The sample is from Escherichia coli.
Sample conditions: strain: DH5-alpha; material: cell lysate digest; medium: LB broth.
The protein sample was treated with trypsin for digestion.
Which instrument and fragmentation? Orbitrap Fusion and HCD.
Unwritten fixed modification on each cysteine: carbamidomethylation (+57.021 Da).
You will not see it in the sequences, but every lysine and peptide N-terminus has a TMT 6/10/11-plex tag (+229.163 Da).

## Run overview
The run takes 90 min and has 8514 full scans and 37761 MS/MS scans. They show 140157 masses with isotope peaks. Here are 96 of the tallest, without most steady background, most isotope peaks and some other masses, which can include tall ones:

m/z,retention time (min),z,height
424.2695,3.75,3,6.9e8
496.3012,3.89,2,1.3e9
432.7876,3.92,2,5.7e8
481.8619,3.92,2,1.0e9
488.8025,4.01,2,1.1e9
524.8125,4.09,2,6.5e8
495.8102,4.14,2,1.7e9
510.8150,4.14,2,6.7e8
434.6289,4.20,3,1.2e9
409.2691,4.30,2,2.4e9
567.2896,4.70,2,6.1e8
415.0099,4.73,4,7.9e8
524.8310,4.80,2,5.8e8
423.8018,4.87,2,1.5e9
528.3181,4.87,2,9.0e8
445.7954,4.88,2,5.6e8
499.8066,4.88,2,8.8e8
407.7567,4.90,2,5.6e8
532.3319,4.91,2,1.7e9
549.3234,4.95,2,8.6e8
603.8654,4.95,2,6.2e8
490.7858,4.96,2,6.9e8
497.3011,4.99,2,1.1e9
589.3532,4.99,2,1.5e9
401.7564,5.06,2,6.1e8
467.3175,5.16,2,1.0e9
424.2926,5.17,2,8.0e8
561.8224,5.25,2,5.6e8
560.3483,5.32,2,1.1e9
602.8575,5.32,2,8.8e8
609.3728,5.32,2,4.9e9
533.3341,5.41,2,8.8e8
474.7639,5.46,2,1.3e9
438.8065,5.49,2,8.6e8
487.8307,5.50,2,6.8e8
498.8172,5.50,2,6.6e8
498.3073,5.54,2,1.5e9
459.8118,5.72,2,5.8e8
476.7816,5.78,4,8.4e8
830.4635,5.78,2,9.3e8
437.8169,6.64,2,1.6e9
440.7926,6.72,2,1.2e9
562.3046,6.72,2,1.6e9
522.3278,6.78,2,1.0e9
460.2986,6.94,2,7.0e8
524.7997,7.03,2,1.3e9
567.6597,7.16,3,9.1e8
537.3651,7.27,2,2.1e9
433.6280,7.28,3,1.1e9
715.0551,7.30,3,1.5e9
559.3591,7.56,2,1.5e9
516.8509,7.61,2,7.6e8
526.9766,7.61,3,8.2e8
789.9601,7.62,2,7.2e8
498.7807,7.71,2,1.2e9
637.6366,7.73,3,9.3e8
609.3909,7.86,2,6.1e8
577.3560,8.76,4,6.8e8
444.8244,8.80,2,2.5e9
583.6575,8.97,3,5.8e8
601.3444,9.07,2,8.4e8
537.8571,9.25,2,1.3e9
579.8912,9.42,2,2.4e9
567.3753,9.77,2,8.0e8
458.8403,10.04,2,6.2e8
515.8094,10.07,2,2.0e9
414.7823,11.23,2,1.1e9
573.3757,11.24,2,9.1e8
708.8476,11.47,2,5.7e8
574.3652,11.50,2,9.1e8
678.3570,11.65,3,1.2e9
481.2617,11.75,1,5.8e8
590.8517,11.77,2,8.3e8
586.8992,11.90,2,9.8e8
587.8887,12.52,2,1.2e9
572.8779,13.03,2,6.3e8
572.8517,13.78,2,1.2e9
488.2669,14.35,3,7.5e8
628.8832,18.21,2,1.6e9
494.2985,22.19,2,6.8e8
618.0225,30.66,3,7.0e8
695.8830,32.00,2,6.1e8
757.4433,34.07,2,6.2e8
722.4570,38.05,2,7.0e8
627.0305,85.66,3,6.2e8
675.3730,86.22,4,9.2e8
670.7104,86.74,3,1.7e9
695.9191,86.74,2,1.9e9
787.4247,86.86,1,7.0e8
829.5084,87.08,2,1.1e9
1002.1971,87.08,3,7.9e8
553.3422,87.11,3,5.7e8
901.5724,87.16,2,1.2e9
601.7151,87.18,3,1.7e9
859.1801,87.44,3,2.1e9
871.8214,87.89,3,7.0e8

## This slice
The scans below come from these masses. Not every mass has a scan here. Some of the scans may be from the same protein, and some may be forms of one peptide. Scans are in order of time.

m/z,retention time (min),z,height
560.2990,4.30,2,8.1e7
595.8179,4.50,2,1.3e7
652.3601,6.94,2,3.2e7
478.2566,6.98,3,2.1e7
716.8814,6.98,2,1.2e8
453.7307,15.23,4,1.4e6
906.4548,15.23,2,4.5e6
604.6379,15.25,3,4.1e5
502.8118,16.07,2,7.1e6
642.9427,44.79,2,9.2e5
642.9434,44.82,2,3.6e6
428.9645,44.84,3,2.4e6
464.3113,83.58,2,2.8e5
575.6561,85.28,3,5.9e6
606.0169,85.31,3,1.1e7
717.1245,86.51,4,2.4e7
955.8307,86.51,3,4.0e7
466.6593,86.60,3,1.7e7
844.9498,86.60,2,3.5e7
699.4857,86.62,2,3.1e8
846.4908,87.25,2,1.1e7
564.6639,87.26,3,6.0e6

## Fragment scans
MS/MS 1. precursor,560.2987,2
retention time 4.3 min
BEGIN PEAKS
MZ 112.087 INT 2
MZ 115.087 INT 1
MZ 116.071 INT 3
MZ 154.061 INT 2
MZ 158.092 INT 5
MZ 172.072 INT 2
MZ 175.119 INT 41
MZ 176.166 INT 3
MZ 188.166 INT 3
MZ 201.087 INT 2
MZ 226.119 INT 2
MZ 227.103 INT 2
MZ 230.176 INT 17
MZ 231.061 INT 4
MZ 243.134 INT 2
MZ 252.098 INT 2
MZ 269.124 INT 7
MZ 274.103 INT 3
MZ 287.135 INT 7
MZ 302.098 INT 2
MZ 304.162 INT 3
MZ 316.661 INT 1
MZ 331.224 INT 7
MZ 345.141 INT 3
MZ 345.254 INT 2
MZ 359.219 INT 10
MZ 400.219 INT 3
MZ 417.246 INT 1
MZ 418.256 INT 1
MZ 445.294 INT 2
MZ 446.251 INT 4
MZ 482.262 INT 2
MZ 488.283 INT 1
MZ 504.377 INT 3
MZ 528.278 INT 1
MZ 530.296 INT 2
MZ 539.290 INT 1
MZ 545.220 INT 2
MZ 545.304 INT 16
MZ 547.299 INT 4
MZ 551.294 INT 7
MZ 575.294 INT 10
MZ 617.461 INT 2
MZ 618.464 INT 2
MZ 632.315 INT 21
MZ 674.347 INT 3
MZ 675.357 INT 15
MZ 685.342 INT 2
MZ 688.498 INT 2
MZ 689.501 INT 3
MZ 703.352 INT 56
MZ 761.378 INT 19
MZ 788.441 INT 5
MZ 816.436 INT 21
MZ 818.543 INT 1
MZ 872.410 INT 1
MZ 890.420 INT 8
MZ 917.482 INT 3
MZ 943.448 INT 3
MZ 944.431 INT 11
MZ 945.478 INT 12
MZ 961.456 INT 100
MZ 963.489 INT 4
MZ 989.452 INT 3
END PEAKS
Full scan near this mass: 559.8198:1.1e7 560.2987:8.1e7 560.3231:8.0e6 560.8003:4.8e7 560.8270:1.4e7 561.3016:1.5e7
Interpretation: ESEGAIER (prob. 0.99)
Protein: Transaldolase B (talB, P0A871)
Explained peaks:
- immonium R-NH3, 112.09
- y1-NH3, 158.09
- y1, 175.12
- internal IE, 243.13
- internal SEG, 274.10
- y2-NH3, 287.14
- y2, 304.16
- a1, 331.22
- internal SEGA, 345.14
- b1, 359.22
- y3-NH3, 400.22
- y3, 417.25
- a2, 418.26
- b2, 446.25
- y4, 488.28
- y5-NH3, 528.28
- y5, 545.30
- a3, 547.30
- p-H2O++, 551.29
- b3, 575.29
- b4, 632.32
- y6, 674.35
- a5, 675.36
- b5-H2O, 685.34
- b5, 703.35
- y7, 761.38
- a6, 788.44
- b6, 816.44
- a7, 917.48
- b7, 945.48

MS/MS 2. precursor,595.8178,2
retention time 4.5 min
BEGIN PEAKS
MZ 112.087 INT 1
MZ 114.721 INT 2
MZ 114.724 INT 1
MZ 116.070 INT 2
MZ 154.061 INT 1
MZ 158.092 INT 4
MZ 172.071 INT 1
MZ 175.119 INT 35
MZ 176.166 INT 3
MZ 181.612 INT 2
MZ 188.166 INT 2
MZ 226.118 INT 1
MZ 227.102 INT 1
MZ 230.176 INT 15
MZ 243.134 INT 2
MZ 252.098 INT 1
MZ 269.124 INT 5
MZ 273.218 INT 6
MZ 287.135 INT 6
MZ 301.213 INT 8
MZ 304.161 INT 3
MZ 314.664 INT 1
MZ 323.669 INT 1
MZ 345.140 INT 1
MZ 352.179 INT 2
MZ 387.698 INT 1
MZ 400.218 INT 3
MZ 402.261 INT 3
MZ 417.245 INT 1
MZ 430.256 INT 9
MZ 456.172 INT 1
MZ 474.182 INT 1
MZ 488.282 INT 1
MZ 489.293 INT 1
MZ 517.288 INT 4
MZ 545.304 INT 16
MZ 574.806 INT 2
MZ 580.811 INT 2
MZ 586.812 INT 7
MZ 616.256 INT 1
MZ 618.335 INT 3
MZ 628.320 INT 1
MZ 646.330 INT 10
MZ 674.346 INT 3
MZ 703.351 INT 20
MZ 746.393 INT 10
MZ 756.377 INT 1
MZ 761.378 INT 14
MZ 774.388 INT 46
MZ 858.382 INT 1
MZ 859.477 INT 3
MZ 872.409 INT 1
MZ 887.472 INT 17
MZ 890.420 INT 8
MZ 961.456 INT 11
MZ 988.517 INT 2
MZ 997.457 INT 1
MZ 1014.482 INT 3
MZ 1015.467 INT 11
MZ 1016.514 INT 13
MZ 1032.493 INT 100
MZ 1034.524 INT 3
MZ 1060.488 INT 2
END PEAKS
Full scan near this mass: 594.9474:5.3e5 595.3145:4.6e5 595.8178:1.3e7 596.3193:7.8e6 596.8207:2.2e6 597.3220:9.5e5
Relative to scan 1, the neutral mass is about 71.04 Da heavier. The peaks in common include that scan's y1, y2, y3, y4, y5, y6 and y7. Shifted by that mass: scan 1's b1 to 430.26 (b2 here), b2 to 517.29 (b3 here), b3 to 646.33 (b4 here), b4 to 703.35 (b5 here), b5 to 774.39 (b6 here).
Interpretation: AESEGAIER (prob. 0.99)
Protein: Transaldolase B (talB, P0A871)
Explained peaks:
- immonium R-NH3, 112.09
- y1-NH3, 158.09
- y1, 175.12
- internal IE, 243.13
- y2-NH3, 287.14
- b1, 301.21
- y2, 304.16
- internal SEGA, 345.14
- y3-NH3, 400.22
- a2, 402.26
- y3, 417.25
- b2, 430.26
- y4, 488.28
- a3, 489.29
- b3, 517.29
- y5, 545.30
- p-H2O++, 586.81
- a4, 618.34
- b4-H2O, 628.32
- b4, 646.33
- y6, 674.35
- b5, 703.35
- a6, 746.39
- b6-H2O, 756.38
- y7, 761.38
- b6, 774.39
- a7, 859.48
- y8-H2O, 872.41
- b7, 887.47
- y8, 890.42
- a8, 988.52
- b8, 1016.51

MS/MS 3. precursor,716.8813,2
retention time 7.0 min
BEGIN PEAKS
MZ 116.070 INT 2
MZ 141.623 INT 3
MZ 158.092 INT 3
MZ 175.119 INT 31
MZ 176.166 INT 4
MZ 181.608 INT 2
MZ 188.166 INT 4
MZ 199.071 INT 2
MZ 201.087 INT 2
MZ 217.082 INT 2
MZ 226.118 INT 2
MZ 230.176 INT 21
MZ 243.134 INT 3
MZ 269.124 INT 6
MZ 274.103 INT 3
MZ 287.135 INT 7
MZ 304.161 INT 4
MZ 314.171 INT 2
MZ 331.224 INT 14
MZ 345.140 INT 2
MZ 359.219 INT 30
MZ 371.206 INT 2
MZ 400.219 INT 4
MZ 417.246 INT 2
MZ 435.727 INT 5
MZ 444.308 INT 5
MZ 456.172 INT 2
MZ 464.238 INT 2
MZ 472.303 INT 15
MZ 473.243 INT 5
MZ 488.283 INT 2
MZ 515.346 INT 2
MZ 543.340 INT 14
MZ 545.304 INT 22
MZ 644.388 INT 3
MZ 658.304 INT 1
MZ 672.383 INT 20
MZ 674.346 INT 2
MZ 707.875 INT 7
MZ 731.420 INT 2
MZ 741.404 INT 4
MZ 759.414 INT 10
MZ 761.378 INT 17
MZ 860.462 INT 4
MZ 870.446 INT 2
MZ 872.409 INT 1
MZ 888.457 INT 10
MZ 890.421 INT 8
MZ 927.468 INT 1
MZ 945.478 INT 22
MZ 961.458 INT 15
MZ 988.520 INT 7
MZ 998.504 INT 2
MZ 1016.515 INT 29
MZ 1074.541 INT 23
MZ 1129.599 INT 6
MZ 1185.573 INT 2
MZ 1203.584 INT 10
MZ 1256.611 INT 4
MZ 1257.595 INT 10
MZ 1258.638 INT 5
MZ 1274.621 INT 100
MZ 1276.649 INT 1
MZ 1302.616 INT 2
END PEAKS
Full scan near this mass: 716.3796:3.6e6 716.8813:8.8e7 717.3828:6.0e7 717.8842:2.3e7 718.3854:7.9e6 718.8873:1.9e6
Compared with scan 2, the neutral mass is about 242.13 Da heavier. The peaks in common include scan 2's y1, y2, y3, y4, y5, y6, y7 and y8. Moved by the same mass: that scan's b1 to 543.34 (b3 here), b2 to 672.38 (b4 here), b3 to 759.41 (b5 here), b4 to 888.46 (b6 here), b5 to 945.48 (b7 here).
Interpretation: ELAESEGAIER (prob. 0.99)
Protein: Transaldolase B (talB, P0A871)
Explained peaks:
- y1-NH3, 158.09
- y1, 175.12
- internal ES-H2O, 199.07
- internal AE, 201.09
- internal ES, 217.08
- internal IE, 243.13
- internal SEG, 274.10
- y2-NH3, 287.14
- y2, 304.16
- internal LAE, 314.17
- internal SEGA, 345.14
- y3-NH3, 400.22
- y3, 417.25
- a2, 444.31
- b2, 472.30
- y4, 488.28
- a3, 515.35
- b3, 543.34
- y5, 545.30
- b4, 672.38
- y6, 674.35
- p-H2O++, 707.88
- a5, 731.42
- b5-H2O, 741.40
- b5, 759.41
- y7, 761.38
- a6, 860.46
- b6-H2O, 870.45
- y8-H2O, 872.41
- b6, 888.46
- y8, 890.42
- b7-H2O, 927.47
- b7, 945.48
- y9, 961.46
- a8, 988.52
- b8-H2O, 998.50
- b8, 1016.52
- y10, 1074.54
- b9, 1129.60
- b10, 1258.64

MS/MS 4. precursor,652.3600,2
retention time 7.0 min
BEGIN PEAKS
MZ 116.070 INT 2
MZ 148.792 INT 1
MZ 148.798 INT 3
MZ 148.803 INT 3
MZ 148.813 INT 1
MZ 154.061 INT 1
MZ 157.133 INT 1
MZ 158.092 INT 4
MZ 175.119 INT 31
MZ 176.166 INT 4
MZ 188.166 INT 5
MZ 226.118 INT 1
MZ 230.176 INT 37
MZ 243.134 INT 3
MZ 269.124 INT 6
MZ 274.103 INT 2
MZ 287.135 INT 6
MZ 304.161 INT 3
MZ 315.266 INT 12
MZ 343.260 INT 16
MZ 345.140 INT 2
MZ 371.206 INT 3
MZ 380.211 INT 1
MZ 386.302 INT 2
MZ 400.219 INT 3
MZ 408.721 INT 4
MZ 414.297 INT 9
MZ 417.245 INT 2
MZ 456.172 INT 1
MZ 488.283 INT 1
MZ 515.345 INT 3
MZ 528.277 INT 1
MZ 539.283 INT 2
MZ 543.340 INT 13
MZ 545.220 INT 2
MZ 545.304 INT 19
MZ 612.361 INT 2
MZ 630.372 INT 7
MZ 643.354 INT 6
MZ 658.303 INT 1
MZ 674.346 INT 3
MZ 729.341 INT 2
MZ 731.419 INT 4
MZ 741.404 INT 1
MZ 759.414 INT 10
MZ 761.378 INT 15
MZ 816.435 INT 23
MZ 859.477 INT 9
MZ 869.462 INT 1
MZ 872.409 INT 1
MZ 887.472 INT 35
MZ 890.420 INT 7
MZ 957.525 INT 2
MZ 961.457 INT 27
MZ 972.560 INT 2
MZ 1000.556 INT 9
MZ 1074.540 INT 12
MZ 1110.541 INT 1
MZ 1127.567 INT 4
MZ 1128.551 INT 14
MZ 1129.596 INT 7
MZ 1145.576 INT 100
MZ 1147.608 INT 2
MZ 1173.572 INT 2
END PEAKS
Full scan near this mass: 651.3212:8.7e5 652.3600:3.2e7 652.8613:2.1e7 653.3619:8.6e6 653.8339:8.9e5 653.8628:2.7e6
Against scan 2, the neutral mass is about 113.08 Da heavier. The peaks in common include that scan's y1, y2, y3, y4, y5, y6, y7 and y8. Shifted by that mass: that scan's b1 to 414.30 (b2 here), b2 to 543.34 (b3 here), b3 to 630.37 (b4 here), b4 to 759.41 (b5 here), b5 to 816.44 (b6 here).
Interpretation: LAESEGAIER (prob. 0.99)
Protein: Transaldolase B (talB, P0A871)
Explained peaks:
- y1-NH3, 158.09
- y1, 175.12
- internal IE, 243.13
- internal SEG, 274.10
- y2-NH3, 287.14
- y2, 304.16
- a1, 315.27
- b1, 343.26
- internal SEGA, 345.14
- a2, 386.30
- y3-NH3, 400.22
- b2, 414.30
- y3, 417.25
- y4, 488.28
- a3, 515.35
- y5-NH3, 528.28
- b3, 543.34
- y5, 545.30
- b4-H2O, 612.36
- b4, 630.37
- p-H2O++, 643.35
- y6, 674.35
- a5, 731.42
- b5-H2O, 741.40
- b5, 759.41
- y7, 761.38
- b6, 816.44
- a7, 859.48
- b7-H2O, 869.46
- y8-H2O, 872.41
- b7, 887.47
- y8, 890.42
- y9, 961.46
- a8, 972.56
- b8, 1000.56
- b9, 1129.60

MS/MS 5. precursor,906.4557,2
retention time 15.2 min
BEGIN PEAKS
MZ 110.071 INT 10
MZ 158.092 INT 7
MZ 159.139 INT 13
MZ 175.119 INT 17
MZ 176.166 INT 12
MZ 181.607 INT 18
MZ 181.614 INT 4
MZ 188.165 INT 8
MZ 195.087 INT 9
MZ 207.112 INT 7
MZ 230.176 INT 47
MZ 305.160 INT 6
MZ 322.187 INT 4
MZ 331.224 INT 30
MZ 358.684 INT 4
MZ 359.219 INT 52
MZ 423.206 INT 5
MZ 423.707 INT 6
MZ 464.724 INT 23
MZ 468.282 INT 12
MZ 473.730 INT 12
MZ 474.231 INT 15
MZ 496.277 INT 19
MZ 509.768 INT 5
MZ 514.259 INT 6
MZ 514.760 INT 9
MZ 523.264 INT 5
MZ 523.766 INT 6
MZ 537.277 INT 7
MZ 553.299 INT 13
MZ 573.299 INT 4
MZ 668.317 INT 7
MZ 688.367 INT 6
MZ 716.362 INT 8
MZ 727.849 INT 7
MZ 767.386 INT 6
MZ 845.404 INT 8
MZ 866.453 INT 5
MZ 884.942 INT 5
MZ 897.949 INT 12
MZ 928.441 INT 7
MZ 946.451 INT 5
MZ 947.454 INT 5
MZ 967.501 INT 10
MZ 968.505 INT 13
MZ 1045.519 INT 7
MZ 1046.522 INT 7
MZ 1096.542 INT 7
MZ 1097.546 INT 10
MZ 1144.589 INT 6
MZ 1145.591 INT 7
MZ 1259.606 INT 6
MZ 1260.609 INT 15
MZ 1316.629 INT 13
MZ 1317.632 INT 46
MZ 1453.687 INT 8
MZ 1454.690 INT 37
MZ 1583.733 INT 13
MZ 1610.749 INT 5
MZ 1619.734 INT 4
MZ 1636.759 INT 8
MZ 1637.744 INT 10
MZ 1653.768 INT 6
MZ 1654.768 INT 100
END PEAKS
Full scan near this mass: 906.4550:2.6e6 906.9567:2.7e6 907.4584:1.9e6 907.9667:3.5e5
Interpretation: EHGYETVVMGASFR (prob. 0.99)
Protein: Transaldolase B (talB, P0A871)
Explained peaks:
- immonium H, 110.07
- y1-NH3, 158.09
- y1, 175.12
- y2-NH3, 305.16
- y2, 322.19
- a2, 468.28
- b2, 496.28
- b7-H2O++, 514.26
- b7++, 523.26
- b7++ isotope, 523.77
- y5, 537.28
- b3, 553.30
- y6, 668.32
- b4, 716.36
- y7, 767.39
- b5, 845.40
- y8, 866.45
- p-NH3++, 897.95
- b6-H2O, 928.44
- b6, 946.45
- b6 isotope, 947.45
- y9, 967.50
- b7, 1045.52
- b7 isotope, 1046.52
- y10, 1096.54
- b8, 1144.59
- b8 isotope, 1145.59
- y11, 1259.61
- y12, 1316.63
- y13, 1453.69

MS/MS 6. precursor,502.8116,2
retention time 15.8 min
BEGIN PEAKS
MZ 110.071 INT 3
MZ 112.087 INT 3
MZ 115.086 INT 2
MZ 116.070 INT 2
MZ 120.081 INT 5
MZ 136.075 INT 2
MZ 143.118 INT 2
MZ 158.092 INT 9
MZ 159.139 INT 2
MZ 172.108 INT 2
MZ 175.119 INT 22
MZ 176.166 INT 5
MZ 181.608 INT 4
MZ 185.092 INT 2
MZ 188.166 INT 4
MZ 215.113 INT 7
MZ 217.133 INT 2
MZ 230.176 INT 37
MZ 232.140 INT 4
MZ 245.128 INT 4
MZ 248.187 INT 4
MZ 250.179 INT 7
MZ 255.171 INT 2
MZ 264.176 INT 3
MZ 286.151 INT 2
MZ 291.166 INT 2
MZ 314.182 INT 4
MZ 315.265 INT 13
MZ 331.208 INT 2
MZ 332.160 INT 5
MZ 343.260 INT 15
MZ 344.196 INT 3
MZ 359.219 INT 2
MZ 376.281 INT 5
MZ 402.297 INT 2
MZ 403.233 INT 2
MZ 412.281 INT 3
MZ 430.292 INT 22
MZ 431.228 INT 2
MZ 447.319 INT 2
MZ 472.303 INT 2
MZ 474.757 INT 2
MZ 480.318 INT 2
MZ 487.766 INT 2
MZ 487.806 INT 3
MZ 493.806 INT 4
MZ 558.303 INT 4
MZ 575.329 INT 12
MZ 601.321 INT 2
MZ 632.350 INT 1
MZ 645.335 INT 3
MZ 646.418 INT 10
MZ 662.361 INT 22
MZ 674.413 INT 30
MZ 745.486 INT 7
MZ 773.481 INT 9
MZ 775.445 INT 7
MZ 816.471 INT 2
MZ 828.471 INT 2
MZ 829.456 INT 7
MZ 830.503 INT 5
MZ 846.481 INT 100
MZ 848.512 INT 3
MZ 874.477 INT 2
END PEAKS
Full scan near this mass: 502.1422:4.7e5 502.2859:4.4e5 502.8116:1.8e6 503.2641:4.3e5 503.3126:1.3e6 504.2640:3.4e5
Interpretation: ISPFVGR (prob. 0.95)
Protein: Transaldolase B (talB, P0A871) (or a close relative)
Explained peaks:
- immonium R-NH3, 112.09
- immonium F, 120.08
- y1-NH3, 158.09
- y1, 175.12
- internal SP, 185.09
- y2-NH3, 215.11
- internal PF-CO, 217.13
- y2, 232.14
- internal PF, 245.13
- y3-NH3, 314.18
- a1, 315.27
- y3, 331.21
- internal SPF, 332.16
- b1, 343.26
- internal PFV, 344.20
- a2, 402.30
- b2-H2O, 412.28
- b2, 430.29
- internal SPFV, 431.23
- p-H2O++, 493.81
- y5-NH3, 558.30
- y5, 575.33
- y6-NH3, 645.34
- a4, 646.42
- y6, 662.36
- b4, 674.41
- a5, 745.49
- b5, 773.48
- b6, 830.50

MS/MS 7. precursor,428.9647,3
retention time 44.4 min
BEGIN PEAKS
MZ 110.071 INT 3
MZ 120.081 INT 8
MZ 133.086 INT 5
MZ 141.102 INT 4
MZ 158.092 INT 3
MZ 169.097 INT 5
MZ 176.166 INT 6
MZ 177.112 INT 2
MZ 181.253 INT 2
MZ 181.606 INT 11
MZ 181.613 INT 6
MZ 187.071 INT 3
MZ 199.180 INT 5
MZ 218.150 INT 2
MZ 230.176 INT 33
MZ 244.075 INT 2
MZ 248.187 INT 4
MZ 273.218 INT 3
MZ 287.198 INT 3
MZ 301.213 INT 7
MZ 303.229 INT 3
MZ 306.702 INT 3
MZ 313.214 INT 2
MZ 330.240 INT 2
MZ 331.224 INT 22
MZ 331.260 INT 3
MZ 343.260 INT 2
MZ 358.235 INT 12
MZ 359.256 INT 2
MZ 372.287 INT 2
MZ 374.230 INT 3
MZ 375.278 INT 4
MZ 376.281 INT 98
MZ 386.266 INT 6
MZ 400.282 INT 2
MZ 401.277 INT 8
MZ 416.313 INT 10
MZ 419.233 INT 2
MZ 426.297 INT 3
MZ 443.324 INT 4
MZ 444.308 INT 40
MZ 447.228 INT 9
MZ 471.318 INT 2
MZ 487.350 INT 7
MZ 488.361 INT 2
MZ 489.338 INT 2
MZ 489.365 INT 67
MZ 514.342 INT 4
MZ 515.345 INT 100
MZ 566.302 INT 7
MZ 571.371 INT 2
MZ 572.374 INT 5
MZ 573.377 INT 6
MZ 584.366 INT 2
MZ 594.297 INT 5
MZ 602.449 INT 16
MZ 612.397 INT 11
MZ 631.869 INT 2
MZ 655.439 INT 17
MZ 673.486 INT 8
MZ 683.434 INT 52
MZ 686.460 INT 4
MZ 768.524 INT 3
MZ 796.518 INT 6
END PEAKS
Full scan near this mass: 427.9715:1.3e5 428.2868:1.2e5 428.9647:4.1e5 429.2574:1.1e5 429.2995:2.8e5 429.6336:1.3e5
Interpretation: TIAPALLK (prob. 0.99)
Protein: Transaldolase B (talB, P0A871)
Explained peaks:
- internal AP-CO, 141.10
- internal AP, 169.10
- a1, 303.23
- b1, 331.22
- y1-NH3, 359.26
- y1, 376.28
- a2, 416.31
- b2-H2O, 426.30
- b2, 444.31
- a3, 487.35
- y2, 489.37
- b3, 515.35
- y3, 602.45
- b4, 612.40
- a5, 655.44
- y4, 673.49
- b5, 683.43
- a6, 768.52
- b6, 796.52

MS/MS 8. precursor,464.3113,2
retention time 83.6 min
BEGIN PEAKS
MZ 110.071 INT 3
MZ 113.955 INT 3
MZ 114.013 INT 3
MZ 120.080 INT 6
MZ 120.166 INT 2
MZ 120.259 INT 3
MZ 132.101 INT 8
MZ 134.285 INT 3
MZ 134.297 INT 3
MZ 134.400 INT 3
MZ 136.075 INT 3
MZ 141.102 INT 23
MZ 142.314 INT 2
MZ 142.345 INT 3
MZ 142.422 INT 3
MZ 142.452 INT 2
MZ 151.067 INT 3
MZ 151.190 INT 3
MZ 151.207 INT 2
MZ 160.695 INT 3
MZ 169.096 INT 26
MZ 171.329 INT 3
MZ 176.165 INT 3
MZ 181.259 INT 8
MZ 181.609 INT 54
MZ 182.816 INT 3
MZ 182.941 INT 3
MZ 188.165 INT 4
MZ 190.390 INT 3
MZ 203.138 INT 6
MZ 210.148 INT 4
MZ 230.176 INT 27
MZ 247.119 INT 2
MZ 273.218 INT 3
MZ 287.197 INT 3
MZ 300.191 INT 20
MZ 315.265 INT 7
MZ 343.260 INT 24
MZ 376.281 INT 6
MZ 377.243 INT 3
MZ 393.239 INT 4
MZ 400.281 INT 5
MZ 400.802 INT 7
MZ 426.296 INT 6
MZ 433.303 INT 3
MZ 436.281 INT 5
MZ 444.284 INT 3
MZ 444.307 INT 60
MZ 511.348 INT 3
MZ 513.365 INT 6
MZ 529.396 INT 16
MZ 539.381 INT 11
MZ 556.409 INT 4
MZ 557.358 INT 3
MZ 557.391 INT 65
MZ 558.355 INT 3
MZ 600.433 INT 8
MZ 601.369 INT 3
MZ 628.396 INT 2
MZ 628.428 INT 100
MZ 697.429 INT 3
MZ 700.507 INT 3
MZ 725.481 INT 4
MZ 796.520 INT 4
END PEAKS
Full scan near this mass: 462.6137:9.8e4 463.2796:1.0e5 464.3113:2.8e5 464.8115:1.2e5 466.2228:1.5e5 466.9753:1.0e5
Interpretation: LTIAPAL (prob. 0.98)
Protein: Transaldolase B (talB, P0A871) (or a close relative)
Explained peaks:
- y1, 132.10
- y2, 203.14
- y3, 300.19
- a1, 315.27
- b1, 343.26
- b2-H2O, 426.30
- b2, 444.31
- a3, 529.40
- b3-H2O, 539.38
- b3, 557.39
- a4, 600.43
- b4, 628.43
- b5, 725.48
- b6, 796.52

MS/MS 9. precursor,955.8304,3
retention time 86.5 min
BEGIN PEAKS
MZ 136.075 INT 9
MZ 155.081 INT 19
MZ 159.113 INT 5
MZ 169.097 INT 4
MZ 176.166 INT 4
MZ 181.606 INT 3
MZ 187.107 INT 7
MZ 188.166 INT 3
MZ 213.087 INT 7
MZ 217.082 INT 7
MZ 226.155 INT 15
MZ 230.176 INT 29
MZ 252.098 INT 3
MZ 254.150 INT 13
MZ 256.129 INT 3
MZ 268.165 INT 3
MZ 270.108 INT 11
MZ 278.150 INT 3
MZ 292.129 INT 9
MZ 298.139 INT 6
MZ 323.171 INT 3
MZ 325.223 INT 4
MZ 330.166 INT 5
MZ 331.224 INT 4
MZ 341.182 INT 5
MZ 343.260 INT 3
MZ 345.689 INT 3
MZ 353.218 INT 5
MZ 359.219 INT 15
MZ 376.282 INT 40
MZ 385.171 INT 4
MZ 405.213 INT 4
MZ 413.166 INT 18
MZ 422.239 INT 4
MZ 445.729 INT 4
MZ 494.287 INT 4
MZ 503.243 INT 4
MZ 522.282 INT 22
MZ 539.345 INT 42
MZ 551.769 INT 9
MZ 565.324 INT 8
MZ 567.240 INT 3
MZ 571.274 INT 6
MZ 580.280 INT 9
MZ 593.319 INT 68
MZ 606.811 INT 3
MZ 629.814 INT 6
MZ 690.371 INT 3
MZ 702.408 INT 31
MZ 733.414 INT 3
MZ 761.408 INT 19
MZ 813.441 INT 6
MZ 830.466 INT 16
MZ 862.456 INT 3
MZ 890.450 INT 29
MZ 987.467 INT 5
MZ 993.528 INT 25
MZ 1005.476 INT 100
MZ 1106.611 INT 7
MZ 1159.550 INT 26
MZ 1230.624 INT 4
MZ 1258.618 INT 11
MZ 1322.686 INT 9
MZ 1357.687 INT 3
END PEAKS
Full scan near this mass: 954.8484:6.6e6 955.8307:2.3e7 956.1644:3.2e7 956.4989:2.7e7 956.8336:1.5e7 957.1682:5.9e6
Interpretation: EYAPAEDPGVVSVSEIYQYYK (prob. 0.99)
Protein: Transaldolase B (talB, P0A871)
Explained peaks:
- immonium Y, 136.08
- internal PG, 155.08
- internal VS-CO, 159.11
- internal AP, 169.10
- internal VS, 187.11
- internal DP, 213.09
- internal SE, 217.08
- internal PGV, 254.15
- internal DPG, 270.11
- internal YQ, 292.13
- internal PAE, 298.14
- internal SEI, 330.17
- a1, 331.22
- internal PGVV, 353.22
- b1, 359.22
- y1, 376.28
- internal IYQ, 405.21
- internal PAED, 413.17
- a2, 494.29
- b2, 522.28
- y2, 539.35
- a3, 565.32
- internal PAEDPG, 567.24
- b3, 593.32
- b4, 690.37
- y3, 702.41
- a5, 733.41
- b5, 761.41
- y4-NH3, 813.44
- y4, 830.47
- a6, 862.46
- b6, 890.45
- b7-H2O, 987.47
- y5, 993.53
- b7, 1005.48
- y6, 1106.61
- b9, 1159.55
- a10, 1230.62
- b10, 1258.62
- y8, 1322.69
- b11, 1357.69

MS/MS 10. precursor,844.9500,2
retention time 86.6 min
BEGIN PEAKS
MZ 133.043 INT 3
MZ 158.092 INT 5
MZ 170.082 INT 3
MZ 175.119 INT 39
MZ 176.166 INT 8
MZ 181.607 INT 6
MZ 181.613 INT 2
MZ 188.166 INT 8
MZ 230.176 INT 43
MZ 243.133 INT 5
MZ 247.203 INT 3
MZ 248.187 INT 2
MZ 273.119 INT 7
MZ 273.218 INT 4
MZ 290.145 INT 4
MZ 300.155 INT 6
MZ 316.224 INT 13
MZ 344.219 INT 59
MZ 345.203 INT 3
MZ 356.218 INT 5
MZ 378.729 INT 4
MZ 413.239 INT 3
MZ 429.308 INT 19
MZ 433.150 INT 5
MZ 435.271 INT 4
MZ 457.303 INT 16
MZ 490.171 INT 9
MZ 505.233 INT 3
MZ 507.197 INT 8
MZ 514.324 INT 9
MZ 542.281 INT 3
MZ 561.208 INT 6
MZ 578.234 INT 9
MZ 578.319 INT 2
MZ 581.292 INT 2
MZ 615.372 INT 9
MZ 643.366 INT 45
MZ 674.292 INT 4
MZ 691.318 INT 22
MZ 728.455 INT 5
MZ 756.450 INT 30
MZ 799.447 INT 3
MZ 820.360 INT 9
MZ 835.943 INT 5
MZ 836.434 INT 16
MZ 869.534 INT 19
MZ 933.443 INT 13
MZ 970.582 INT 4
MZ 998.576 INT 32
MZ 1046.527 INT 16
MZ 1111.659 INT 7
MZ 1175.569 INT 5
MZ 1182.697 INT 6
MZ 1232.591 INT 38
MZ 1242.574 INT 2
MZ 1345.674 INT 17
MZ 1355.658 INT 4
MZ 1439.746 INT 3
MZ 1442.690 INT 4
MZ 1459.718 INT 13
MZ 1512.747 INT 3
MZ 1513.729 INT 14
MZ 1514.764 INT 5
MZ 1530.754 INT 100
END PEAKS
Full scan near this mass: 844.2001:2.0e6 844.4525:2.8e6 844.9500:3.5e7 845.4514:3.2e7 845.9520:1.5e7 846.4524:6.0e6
Interpretation: NIGEILELAGCDR (prob. 0.99)
Protein: Transaldolase B (talB, P0A871)
Explained peaks:
- immonium C(cam), 133.04
- y1-NH3, 158.09
- y1, 175.12
- internal EI, 243.13
- y2-NH3, 273.12
- y2, 290.15
- internal IGE, 300.16
- internal EIL, 356.22
- internal IGEI, 413.24
- y3-NH3, 433.15
- y4-NH3, 490.17
- y4, 507.20
- y5-NH3, 561.21
- y5, 578.23
- b4, 643.37
- y6-NH3, 674.29
- y6, 691.32
- b5, 756.45
- y7, 820.36
- p-H2O++, 835.94
- p-NH3++, 836.43
- b6, 869.53
- y8, 933.44
- a7, 970.58
- b7, 998.58
- y9, 1046.53
- b8, 1111.66
- y10, 1175.57
- b9, 1182.70
- y11, 1232.59
- y12, 1345.67
- b12, 1514.76

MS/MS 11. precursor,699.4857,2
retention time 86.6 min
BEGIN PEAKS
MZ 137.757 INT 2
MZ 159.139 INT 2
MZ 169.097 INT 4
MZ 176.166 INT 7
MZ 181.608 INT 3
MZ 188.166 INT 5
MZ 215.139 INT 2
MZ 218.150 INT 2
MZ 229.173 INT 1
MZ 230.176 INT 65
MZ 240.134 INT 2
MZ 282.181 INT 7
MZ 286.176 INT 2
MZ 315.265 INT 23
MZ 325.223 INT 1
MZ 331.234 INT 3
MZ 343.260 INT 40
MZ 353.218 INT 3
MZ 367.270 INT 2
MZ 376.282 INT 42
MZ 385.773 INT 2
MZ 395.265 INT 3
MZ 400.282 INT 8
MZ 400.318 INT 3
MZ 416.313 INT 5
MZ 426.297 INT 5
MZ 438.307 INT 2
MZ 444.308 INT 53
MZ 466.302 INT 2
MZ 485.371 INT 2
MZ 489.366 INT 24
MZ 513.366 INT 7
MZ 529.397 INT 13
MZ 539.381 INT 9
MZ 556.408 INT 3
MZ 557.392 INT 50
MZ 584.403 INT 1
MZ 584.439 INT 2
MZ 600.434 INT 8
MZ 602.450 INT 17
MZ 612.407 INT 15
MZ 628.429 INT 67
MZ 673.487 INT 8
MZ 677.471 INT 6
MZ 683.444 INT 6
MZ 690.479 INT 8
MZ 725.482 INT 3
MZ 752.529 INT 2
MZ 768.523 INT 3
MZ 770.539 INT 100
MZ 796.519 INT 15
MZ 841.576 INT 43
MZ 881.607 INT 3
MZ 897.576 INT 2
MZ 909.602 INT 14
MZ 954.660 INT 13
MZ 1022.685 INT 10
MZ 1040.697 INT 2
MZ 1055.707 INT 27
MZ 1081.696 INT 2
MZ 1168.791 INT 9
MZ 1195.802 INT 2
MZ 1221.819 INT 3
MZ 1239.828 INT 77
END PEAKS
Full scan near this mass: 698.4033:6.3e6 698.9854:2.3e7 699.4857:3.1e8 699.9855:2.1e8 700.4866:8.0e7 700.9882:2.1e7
Compared with scan 7, this peptide measures about 113.08 Da heavier. Shared peaks include that scan's y1, y2, y3 and y4. Shifted by that mass: scan 7's b1 to 444.31 (b2 here), b2 to 557.39 (b3 here), b3 to 628.43 (b4 here), b4 to 725.48 (b5 here), b5 to 796.52 (b6 here).
Interpretation: LTIAPALLK (prob. 0.99)
Protein: Transaldolase B (talB, P0A871)
Explained peaks:
- internal AP, 169.10
- internal TI, 215.14
- internal APA, 240.13
- internal IAP, 282.18
- internal TIA, 286.18
- a1, 315.27
- b1, 343.26
- y1, 376.28
- y5++, 385.77
- a2, 416.31
- b2-H2O, 426.30
- b2, 444.31
- y2, 489.37
- a3, 529.40
- b3-H2O, 539.38
- b3, 557.39
- y3-H2O, 584.44
- a4, 600.43
- y3, 602.45
- b4, 628.43
- y4, 673.49
- p-H2O++, 690.48
- b5, 725.48
- a6, 768.52
- y5, 770.54
- b6, 796.52
- y6, 841.58
- a7, 881.61
- b7, 909.60
- y7, 954.66
- b8, 1022.69
- y8, 1055.71

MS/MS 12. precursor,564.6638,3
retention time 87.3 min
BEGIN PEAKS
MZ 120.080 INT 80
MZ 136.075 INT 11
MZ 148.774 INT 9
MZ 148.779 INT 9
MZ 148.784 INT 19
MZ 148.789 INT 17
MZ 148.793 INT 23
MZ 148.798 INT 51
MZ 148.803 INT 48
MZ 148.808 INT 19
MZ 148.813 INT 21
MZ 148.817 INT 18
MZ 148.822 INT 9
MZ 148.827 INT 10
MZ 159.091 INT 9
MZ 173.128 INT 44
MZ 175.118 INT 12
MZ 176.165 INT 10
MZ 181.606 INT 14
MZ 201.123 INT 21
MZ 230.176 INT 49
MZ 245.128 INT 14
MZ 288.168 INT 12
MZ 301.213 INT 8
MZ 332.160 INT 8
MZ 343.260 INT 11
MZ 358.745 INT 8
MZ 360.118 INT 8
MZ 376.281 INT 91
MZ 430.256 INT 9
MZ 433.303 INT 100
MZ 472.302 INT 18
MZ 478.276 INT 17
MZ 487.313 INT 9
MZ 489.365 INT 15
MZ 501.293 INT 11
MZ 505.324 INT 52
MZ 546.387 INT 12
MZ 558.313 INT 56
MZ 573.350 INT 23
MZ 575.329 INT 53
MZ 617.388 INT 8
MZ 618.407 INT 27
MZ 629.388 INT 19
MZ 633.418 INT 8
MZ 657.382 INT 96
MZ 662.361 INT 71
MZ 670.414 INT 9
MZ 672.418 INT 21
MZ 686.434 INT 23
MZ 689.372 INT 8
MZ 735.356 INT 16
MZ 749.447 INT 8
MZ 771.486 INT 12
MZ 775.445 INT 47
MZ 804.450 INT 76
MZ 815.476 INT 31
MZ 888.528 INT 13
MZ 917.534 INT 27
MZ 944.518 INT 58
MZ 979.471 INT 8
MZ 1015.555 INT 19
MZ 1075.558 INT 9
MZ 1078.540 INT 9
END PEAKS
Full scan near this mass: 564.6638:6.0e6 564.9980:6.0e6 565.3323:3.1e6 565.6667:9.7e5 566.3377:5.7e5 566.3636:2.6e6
Compared with scan 6, this peptide measures about 687.36 Da heavier. Recurring here: scan 6's y1, y5 and y6.
Interpretation: AEAGVFLISPFVGR (prob. 0.99)
Protein: Transaldolase B (talB, P0A871) (or a close relative)
Explained peaks:
- immonium F, 120.08
- y1, 175.12
- y5++, 288.17
- b1, 301.21
- internal SPF, 332.16
- b2, 430.26
- y4, 478.28
- b3, 501.29
- b4, 558.31
- y5, 575.33
- a5, 629.39
- b5, 657.38
- y6, 662.36
- y7, 775.45
- b6, 804.45
- y8, 888.53
- b7, 917.53

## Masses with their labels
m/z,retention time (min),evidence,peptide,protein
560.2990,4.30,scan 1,ESEGAIER,talB
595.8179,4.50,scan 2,AESEGAIER,talB
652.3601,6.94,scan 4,LAESEGAIER,talB
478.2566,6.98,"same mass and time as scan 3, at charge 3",ELAESEGAIER,talB
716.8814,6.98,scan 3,ELAESEGAIER,talB
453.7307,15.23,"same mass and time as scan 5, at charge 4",EHGYETVVMGASFR,talB
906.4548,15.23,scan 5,EHGYETVVMGASFR,talB
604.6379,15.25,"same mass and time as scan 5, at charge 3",EHGYETVVMGASFR,talB
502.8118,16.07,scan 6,ISPFVGR,talB (or a close relative)
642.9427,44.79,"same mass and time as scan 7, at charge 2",TIAPALLK,talB
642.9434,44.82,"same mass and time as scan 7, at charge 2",TIAPALLK,talB
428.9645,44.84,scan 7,TIAPALLK,talB
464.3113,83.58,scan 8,LTIAPAL,talB (or a close relative)
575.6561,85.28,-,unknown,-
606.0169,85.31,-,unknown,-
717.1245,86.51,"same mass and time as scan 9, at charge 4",EYAPAEDPGVVSVSEIYQYYK,talB
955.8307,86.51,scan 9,EYAPAEDPGVVSVSEIYQYYK,talB
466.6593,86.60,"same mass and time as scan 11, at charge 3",LTIAPALLK,talB
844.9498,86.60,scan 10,NIGEILELAGCDR,talB
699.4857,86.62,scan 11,LTIAPALLK,talB
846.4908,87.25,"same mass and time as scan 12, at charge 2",AEAGVFLISPFVGR,talB (or a close relative)
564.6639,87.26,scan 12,AEAGVFLISPFVGR,talB (or a close relative)

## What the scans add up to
- Scans 1, 2, 3, 4, 5, 6, 7, 8, 9, 10, 11 and 12: 12 peptides of Transaldolase B (talB, P0A871). These scans cover residues 168-181 and 194-261 of its 317 residues. 3 of the peptides could also come from a close relative.